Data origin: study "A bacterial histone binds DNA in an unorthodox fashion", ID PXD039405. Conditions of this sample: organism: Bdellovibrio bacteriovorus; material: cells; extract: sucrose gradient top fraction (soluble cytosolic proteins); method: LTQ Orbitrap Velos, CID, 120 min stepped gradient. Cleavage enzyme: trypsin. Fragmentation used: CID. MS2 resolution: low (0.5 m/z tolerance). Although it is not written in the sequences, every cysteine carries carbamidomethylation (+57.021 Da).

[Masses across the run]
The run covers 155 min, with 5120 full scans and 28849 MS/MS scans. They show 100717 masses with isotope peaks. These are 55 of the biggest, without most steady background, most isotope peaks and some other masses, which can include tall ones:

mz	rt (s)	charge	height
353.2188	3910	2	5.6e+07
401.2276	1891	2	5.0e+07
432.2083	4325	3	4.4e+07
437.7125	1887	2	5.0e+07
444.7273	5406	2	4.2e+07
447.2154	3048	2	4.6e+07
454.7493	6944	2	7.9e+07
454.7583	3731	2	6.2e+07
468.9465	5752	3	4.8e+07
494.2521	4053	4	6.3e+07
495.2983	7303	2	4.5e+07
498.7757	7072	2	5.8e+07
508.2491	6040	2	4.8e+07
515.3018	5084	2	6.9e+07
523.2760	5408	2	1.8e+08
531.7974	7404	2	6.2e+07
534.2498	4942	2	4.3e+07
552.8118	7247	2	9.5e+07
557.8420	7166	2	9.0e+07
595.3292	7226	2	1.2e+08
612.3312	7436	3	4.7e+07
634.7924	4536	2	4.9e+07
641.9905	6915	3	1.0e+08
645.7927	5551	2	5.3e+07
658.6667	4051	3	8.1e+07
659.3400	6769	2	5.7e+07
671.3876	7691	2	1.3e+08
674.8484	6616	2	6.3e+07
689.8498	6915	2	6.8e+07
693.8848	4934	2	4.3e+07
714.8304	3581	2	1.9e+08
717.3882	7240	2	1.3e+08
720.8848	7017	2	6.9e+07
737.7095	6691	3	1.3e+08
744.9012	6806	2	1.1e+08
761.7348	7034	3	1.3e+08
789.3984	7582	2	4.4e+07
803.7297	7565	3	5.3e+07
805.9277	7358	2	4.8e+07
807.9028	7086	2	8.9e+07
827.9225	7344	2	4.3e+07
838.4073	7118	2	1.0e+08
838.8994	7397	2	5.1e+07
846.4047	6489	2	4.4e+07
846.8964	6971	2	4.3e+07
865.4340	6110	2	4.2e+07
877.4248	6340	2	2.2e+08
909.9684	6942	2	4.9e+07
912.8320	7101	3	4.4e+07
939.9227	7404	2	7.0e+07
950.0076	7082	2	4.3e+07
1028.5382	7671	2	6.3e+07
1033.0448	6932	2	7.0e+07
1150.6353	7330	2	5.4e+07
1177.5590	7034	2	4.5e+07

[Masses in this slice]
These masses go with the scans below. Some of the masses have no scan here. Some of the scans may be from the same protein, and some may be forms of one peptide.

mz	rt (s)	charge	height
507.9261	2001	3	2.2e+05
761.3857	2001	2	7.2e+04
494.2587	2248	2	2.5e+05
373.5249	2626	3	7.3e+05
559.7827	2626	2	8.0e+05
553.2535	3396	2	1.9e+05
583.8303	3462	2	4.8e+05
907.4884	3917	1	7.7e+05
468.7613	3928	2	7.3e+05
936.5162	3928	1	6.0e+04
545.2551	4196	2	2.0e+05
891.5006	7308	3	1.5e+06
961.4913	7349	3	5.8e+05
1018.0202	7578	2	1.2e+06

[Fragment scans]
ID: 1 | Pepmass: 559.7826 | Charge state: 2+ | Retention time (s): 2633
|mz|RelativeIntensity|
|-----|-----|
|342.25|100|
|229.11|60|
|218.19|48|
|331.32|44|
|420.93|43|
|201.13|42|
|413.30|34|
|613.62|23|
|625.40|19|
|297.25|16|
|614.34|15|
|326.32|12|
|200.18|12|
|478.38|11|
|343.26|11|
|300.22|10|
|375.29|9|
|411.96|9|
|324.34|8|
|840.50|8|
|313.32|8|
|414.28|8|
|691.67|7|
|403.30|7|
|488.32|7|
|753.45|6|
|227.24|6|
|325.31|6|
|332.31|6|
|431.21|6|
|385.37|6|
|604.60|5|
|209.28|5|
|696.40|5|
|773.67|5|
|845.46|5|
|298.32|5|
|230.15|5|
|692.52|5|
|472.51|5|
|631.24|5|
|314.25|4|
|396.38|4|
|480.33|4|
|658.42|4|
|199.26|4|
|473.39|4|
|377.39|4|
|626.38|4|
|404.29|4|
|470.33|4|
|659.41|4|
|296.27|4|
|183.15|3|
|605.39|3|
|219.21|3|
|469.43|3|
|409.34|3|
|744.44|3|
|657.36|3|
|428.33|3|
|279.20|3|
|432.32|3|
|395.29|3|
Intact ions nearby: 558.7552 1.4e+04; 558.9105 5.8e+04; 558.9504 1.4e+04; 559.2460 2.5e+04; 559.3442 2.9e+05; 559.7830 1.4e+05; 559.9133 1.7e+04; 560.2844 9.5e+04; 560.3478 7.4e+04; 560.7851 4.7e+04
Ion assignments:
375.29	y(3)
488.32	y(4)
625.40	y(5)
696.40	y(6)
753.45	y(7)
840.50	y(8)
420.93	y(8)++
478.38	y(9)++
279.20	b(2)
631.24	b(6)
744.44	b(7)
845.46	b(8)
470.33	y(4)-H2O
411.96	y(8)-H2O++
626.38	y(5) M+1
Hits:
* YDSGAHLTVR (high)

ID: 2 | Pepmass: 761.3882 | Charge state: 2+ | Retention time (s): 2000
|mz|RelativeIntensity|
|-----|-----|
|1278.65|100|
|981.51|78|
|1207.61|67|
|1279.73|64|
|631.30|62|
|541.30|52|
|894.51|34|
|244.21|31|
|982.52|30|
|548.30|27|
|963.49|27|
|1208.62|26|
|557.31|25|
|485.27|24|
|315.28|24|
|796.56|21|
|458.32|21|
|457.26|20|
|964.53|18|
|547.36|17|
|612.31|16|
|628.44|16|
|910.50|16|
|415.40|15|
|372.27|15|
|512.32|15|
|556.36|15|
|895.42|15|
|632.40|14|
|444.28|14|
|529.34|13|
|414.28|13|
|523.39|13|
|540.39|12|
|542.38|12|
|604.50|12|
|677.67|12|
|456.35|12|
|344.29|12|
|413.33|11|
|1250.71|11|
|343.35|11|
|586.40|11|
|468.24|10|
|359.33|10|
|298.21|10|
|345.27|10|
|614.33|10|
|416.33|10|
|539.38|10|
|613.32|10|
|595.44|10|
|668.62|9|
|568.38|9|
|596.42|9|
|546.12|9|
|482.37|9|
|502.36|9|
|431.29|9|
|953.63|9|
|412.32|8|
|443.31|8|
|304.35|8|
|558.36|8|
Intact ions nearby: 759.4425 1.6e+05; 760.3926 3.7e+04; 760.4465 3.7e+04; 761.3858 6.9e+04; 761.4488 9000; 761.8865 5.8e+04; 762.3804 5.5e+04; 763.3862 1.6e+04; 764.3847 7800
Ion assignments:
244.21	y(2)
315.28	y(3)
444.28	y(4)
541.30	y(5)
628.44	y(6)
796.56	y(8)
910.50	y(9)
456.35	b(5)
612.31	b(6)
894.51	b(9)
981.51	b(10)
1207.61	b(12)
1278.65	b(13)
298.21	y(3)-NH3
963.49	b(10)-H2O
542.38	y(5) M+1
895.42	b(9) M+1
982.52	b(10) M+1
1208.62	b(12) M+1
1279.73	b(13) M+1
Hits:
* APTGERNPASPEAPK (high)

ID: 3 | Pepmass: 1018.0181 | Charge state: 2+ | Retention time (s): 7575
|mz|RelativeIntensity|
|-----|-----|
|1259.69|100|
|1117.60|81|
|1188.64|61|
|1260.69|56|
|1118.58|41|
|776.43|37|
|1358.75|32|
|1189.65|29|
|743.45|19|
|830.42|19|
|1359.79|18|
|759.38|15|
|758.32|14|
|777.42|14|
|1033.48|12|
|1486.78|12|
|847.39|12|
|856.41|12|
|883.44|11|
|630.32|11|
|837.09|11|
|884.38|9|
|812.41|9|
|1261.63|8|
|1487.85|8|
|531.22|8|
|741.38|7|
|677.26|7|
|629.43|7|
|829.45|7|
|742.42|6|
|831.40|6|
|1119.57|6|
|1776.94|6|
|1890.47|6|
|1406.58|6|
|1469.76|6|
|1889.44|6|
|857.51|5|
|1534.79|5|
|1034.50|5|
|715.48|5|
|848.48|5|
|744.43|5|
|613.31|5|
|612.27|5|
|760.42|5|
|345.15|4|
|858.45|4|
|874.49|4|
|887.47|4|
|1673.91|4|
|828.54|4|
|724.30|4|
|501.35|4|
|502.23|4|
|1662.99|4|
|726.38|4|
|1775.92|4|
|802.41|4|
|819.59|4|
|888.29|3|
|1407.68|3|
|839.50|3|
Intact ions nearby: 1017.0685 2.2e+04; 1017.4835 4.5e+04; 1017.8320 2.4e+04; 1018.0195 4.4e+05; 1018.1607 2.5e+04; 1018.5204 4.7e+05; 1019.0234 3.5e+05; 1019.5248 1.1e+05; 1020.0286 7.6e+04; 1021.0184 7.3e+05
Ion assignments:
501.35	y(4)
629.43	y(5)
1117.60	y(9)
1188.64	y(10)
1259.69	y(11)
630.32	y(11)++
1358.75	y(12)
1486.78	y(13)
837.09	y(14)++
677.26	b(5)
847.39	b(7)
1033.48	b(9)
1406.58	b(12)
1534.79	b(13)
1775.92	b(15)
1469.76	y(13)-NH3
345.15	b(3)-H2O
531.22	b(4)-H2O
758.32	b(6)-H2O
759.38	b(6)-NH3
829.45	b(7)-H2O
830.42	b(7)-NH3
776.43	b(6) or y(6)
760.42	b(6)-NH3 M+1
831.40	b(7)-NH3 M+1
848.48	b(7) M+1
1034.50	b(9) M+1
1118.58	y(9) M+1
1189.65	y(10) M+1
1260.69	y(11) M+1
1359.79	y(12) M+1
1407.68	b(12) M+1
1487.85	y(13) M+1
Hits:
* NFTWQVAADPEFQQIIK (high)

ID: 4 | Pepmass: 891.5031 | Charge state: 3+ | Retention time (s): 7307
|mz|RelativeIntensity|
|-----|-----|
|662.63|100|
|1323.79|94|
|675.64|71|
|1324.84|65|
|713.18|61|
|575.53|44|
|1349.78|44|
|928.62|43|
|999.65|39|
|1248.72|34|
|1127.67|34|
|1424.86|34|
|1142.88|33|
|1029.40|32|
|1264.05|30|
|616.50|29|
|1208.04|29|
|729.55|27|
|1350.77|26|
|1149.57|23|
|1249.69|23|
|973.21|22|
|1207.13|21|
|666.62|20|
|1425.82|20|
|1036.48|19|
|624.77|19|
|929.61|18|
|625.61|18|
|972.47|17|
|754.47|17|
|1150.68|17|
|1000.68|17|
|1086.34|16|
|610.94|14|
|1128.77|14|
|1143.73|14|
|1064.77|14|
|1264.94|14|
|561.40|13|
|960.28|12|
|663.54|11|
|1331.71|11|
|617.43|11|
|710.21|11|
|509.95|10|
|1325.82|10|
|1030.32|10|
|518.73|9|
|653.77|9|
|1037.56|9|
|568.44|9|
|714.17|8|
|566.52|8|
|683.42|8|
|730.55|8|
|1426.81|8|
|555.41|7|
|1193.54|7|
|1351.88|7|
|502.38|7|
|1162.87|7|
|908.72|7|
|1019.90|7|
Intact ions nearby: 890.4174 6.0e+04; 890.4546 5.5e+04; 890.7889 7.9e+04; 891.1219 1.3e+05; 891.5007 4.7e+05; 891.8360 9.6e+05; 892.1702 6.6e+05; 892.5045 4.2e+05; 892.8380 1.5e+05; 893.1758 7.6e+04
Ion assignments:
502.38	y(4)
616.50	y(5)
729.55	y(6)
928.62	y(8)
999.65	y(9)
1127.67	y(10)
1323.79	y(12)
662.63	y(12)++
1424.86	y(13)
713.18	y(13)++
960.28	y(18)++
683.42	b(6)
754.47	b(7)
1036.48	b(10)
518.73	b(10)++
1149.57	b(11)
575.53	b(11)++
1248.72	b(12)
624.77	b(12)++
1349.78	b(13)
675.64	b(13)++
908.72	b(18)++
972.47	b(19)++
1029.40	b(20)++
1086.34	b(21)++
1142.88	b(22)++
1207.13	b(23)++
1264.05	b(24)++
666.62	b(13)-H2O++
617.43	y(5) M+1
730.55	y(6) M+1
929.61	y(8) M+1
1000.68	y(9) M+1
1037.56	b(10) M+1
1128.77	y(10) M+1
1150.68	b(11) M+1
1249.69	b(12) M+1
1324.84	y(12) M+1
1350.77	b(13) M+1
1425.82	y(13) M+1
Hits:
* MSITHLAGPQIVTPVQAAQINLELK (high)

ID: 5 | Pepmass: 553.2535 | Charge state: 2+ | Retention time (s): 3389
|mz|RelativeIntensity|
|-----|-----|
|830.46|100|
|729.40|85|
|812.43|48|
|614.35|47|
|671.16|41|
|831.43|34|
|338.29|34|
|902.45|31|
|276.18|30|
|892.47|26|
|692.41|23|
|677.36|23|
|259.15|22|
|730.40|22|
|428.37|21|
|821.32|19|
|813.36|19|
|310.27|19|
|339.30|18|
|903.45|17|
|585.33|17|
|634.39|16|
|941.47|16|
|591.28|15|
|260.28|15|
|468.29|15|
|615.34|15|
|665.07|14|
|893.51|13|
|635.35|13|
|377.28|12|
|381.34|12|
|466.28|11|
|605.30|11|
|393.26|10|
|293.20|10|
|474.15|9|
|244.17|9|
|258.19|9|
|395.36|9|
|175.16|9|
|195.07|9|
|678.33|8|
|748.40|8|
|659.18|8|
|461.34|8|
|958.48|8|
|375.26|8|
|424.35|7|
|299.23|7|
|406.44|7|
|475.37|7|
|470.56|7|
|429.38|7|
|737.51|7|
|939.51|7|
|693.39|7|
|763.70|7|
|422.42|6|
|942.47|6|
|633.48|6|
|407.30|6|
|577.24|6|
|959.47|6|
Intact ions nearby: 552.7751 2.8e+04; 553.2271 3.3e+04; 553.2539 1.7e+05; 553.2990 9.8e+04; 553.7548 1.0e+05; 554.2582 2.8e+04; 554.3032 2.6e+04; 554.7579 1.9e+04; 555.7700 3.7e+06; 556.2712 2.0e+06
Ion assignments:
175.16	y(1)
338.29	y(2)
614.35	y(4)
729.40	y(5)
830.46	y(6)
958.48	y(7)
276.18	b(2)
377.28	b(3)
605.30	b(5)
941.47	y(7)-NH3
258.19	b(2)-H2O
259.15	b(2)-NH3
474.15	b(4)-H2O
577.24	a(5)
615.34	y(4) M+1
730.40	y(5) M+1
831.43	y(6) M+1
942.47	y(7)-NH3 M+1
Hits:
* M[Oxidation]QTDIYYR (high)

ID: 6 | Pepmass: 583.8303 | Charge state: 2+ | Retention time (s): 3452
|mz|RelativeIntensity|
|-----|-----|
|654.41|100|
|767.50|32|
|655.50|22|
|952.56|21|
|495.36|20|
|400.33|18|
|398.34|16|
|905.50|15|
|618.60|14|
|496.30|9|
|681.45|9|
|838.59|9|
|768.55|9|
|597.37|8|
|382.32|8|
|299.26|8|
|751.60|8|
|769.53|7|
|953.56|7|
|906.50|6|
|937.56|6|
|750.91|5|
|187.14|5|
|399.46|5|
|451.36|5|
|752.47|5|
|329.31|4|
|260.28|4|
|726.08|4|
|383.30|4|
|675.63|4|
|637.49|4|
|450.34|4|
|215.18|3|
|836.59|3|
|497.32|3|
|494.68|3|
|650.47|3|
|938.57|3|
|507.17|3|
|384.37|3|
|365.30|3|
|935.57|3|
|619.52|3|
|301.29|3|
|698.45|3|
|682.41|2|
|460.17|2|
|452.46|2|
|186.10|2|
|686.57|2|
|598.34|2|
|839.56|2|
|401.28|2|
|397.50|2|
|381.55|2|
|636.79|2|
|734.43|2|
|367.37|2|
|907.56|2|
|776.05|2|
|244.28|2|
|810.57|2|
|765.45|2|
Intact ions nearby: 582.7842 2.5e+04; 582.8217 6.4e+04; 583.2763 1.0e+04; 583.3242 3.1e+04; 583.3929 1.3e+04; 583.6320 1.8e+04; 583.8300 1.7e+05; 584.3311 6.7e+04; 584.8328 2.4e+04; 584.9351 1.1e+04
Ion assignments:
244.28	y(2)
398.34	y(4)
597.37	y(6)
299.26	y(6)++
654.41	y(7)
767.50	y(8)
838.59	y(9)
952.56	y(10)
215.18	b(2)
329.31	b(3)
400.33	b(4)
698.45	b(7)
769.53	b(8)
451.36	y(5)-H2O
637.49	y(7)-NH3
935.57	y(10)-NH3
382.32	b(4)-H2O
495.36	b(5)-H2O
681.45	b(7)-NH3
905.50	b(10)-H2O
187.14	a(2)
399.46	y(4) M+1
401.28	b(4) M+1
598.34	y(6) M+1
655.50	y(7) M+1
682.41	b(7)-NH3 M+1
768.55	y(8) M+1
839.56	y(9) M+1
953.56	y(10) M+1
Hits:
* TINAIGQAPGPK (high)

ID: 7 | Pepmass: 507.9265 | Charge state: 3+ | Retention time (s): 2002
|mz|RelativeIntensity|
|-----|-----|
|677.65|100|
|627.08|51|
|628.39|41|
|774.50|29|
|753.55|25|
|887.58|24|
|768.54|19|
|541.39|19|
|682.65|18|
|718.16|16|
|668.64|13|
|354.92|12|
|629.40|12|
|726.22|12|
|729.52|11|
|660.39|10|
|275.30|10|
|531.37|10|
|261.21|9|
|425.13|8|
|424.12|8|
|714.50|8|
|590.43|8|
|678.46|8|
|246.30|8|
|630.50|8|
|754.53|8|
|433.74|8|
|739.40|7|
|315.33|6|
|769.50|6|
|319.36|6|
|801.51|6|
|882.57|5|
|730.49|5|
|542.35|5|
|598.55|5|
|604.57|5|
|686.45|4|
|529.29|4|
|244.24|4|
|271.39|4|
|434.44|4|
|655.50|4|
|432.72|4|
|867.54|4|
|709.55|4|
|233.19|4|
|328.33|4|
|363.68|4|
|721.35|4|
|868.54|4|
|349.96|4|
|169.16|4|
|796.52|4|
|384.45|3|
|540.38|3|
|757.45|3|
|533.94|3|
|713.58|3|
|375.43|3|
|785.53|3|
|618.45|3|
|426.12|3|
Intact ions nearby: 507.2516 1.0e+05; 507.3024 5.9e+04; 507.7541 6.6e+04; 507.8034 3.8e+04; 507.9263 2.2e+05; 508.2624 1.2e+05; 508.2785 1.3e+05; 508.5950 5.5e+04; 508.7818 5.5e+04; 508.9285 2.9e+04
Same neutral mass as scan 2, at another charge and at about the same time. Shared peaks include scan 2's y(2), y(3), y(5), y(6) and y(8).
Ion assignments:
244.24	y(2)
315.33	y(3)
541.39	y(5)
628.39	y(6)
796.52	y(8)
533.94	y(10)++
598.55	y(11)++
627.08	y(12)++
677.65	y(13)++
169.16	b(2)
363.68	b(7)++
604.57	b(12)++
354.92	b(7)-H2O++
726.22	y(14)++ or b(7)
542.35	y(5) M+1
629.40	y(6) M+1
Hits:
* APTGERNPASPEAPK (high)

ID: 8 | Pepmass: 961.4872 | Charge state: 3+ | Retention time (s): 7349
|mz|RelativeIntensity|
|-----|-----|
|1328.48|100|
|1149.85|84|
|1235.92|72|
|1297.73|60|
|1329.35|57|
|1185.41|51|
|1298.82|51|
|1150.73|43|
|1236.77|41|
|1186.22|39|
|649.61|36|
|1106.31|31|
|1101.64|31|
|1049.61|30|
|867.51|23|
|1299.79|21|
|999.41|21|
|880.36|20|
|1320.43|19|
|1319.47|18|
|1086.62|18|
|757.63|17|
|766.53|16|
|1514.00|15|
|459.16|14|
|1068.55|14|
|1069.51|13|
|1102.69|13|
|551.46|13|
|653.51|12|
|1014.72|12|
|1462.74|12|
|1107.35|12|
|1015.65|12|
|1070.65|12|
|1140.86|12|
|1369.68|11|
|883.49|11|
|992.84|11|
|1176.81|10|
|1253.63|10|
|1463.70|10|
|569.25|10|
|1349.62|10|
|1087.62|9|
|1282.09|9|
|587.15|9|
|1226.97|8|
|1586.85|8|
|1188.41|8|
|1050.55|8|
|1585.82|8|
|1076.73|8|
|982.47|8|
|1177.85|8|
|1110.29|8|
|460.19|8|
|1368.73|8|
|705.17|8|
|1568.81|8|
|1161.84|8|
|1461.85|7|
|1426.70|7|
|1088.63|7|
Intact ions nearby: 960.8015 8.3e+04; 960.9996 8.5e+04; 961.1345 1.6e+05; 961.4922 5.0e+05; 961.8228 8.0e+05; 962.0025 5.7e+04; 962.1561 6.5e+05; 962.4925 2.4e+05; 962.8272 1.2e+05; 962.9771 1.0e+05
Ion assignments:
653.51	y(6)
766.53	y(7)
867.51	y(8)
1014.72	y(9)
1101.64	y(10)
551.46	y(10)++
1297.73	y(12)
649.61	y(12)++
1426.70	y(13)
757.63	y(14)++
1106.31	y(20)++
1149.85	y(21)++
1185.41	y(22)++
1235.92	y(23)++
1328.48	y(25)++
1086.62	b(11)
1369.68	b(13)
1585.82	b(15)
1368.73	b(26)++
705.17	y(13)-H2O++
982.47	b(10)-NH3
1068.55	b(11)-H2O
1568.81	b(15)-NH3
999.41	b(10) or b(19)-H2O++
1087.62	b(11) M+1
1102.69	y(10) M+1
1298.82	y(12) M+1
1586.85	b(15) M+1
Hits:
* VQGQTASNNVSPWSEPVSFTLNLAAHK (high)

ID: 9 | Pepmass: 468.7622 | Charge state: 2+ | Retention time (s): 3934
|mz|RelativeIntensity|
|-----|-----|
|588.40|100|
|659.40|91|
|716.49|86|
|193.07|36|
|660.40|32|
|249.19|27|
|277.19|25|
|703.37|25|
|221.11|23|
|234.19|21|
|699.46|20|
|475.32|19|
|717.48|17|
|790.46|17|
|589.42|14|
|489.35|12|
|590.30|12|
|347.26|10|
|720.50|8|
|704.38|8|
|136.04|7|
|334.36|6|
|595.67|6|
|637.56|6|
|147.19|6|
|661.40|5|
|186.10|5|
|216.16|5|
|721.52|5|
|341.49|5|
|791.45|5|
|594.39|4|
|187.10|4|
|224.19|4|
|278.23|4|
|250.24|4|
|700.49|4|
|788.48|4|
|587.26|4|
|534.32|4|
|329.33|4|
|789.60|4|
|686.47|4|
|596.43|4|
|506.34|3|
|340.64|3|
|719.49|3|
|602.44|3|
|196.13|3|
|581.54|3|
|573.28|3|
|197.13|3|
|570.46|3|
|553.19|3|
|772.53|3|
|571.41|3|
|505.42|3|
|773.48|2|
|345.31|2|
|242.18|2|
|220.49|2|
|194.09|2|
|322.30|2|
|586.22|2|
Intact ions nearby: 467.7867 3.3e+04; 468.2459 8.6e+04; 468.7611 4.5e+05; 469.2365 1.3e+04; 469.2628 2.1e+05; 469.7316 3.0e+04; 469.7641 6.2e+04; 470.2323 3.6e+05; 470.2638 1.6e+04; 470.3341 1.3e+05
Ion assignments:
147.19	y(1)
234.19	y(2)
347.26	y(3)
475.32	y(4)
588.40	y(5)
716.49	y(6)
221.11	b(2)
703.37	b(6)
790.46	b(7)
216.16	y(2)-H2O
329.33	y(3)-H2O
570.46	y(5)-H2O
699.46	y(6)-NH3
573.28	b(5)-NH3
686.47	b(6)-NH3
193.07	a(2)
136.04	Y immonium
589.42	y(5) M+1
700.49	y(6)-NH3 M+1
704.38	b(6) M+1
717.48	y(6) M+1
791.45	b(7) M+1
Hits:
* GYQLQISK (high)

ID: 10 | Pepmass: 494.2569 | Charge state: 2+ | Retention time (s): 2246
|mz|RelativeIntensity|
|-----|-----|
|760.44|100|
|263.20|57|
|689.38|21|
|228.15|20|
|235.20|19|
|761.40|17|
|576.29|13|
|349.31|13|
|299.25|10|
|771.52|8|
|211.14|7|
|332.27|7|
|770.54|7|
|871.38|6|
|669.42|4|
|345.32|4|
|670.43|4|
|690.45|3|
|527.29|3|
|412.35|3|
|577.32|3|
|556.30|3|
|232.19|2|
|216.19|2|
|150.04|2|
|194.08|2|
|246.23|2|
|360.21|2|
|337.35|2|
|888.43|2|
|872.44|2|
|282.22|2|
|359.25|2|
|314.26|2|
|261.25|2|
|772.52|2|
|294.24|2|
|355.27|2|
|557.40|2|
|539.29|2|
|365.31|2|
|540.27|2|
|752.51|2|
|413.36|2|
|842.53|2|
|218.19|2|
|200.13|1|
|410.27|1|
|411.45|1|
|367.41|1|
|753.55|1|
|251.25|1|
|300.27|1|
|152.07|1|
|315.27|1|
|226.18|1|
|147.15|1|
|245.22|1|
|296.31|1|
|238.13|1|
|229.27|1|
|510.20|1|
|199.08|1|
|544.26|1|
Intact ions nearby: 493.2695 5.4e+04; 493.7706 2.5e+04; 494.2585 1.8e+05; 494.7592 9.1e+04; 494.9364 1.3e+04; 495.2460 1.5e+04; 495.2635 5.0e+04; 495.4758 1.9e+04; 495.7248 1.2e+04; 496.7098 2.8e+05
Ion assignments:
332.27	y(3)
576.29	y(5)
689.38	y(6)
345.32	y(6)++
760.44	y(7)
888.43	y(8)
228.15	b(2)
299.25	b(3)
412.35	b(4)
527.29	b(5)
871.38	y(8)-NH3
211.14	b(2)-NH3
282.22	b(3)-NH3
577.32	y(5) M+1
690.45	y(6) M+1
761.40	y(7) M+1
872.44	y(8)-NH3 M+1
Hits:
* VQALDEANK (high)

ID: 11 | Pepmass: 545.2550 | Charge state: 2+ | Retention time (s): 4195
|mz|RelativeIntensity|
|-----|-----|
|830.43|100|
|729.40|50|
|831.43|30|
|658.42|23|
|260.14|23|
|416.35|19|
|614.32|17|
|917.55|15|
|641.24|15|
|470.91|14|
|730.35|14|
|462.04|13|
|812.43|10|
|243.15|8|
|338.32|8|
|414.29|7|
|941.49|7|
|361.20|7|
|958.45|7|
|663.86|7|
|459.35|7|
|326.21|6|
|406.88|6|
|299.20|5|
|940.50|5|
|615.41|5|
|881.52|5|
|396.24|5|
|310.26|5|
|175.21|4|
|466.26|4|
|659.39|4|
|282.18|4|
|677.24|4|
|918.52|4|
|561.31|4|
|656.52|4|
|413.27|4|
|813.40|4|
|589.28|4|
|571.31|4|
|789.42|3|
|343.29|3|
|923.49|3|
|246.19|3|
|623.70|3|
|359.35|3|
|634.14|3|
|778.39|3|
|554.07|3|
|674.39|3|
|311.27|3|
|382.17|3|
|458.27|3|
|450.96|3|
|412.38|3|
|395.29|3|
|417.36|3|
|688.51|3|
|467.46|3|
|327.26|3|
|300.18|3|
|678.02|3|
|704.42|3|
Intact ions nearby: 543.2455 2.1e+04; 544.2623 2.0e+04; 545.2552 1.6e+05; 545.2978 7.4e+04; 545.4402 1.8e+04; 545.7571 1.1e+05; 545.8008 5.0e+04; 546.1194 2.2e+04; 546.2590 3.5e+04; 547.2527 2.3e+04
Relative to scan 5, this peptide measures about 16.00 Da lighter. Recurring here: scan 5's y(1), y(2), y(4), y(5), y(6) and y(7). Shifted by that mass: scan 5's b(2) to 260.14, b(3) to 361.20, b(5) to 589.28.
Ion assignments:
175.21	y(1)
338.32	y(2)
614.32	y(4)
729.40	y(5)
830.43	y(6)
958.45	y(7)
260.14	b(2)
361.20	b(3)
589.28	b(5)
812.43	y(6)-H2O
940.50	y(7)-H2O
941.49	y(7)-NH3
470.91	y(7)-H2O++
243.15	b(2)-NH3
458.27	b(4)-H2O
571.31	b(5)-H2O
561.31	a(5)
615.41	y(4) M+1
730.35	y(5) M+1
831.43	y(6) M+1
Hits:
* MQTDIYYR (high)

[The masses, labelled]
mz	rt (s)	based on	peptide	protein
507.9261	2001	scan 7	APTGERNPASPEAPK	FecR protein domain-containing protein (Q6MKI5)
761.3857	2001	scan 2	APTGERNPASPEAPK	FecR protein domain-containing protein (Q6MKI5)
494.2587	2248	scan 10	VQALDEANK	FecR protein domain-containing protein (Q6MKI5)
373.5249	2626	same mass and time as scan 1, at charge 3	YDSGAHLTVR	Ribosomal subunit interface protein (A0A150WVX9)
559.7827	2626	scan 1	YDSGAHLTVR	Ribosomal subunit interface protein (A0A150WVX9)
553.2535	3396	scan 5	M[Oxidation]QTDIYYR	Ribosomal subunit interface protein (A0A150WVX9)
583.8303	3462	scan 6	TINAIGQAPGPK	FecR protein domain-containing protein (Q6MKI5)
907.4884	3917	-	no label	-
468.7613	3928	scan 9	GYQLQISK	FecR protein domain-containing protein (Q6MKI5)
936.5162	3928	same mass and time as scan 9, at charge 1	GYQLQISK	FecR protein domain-containing protein (Q6MKI5)
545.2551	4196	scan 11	MQTDIYYR	Ribosomal subunit interface protein (A0A150WVX9)
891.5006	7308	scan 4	MSITHLAGPQIVTPVQAAQINLELK	FecR protein domain-containing protein (Q6MKI5)
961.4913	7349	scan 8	VQGQTASNNVSPWSEPVSFTLNLAAHK	FecR protein domain-containing protein (Q6MKI5)
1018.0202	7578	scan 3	NFTWQVAADPEFQQIIK	FecR protein domain-containing protein (Q6MKI5)

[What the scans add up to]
- Scans 1, 5 and 11: 2 peptides of Ribosomal subunit interface protein (AZI85_01220, A0A150WVX9). These scans cover residues 1-8 and 34-43 of its 126 residues.
- Scans 2, 3, 4, 6, 7, 8, 9 and 10: 7 peptides of FecR protein domain-containing protein (Bd2405, Q6MKI5). These scans cover residues 300-324, 347-363, 386-412, 430-444, 455-462, 525-536 and 588-596 of its 722 residues.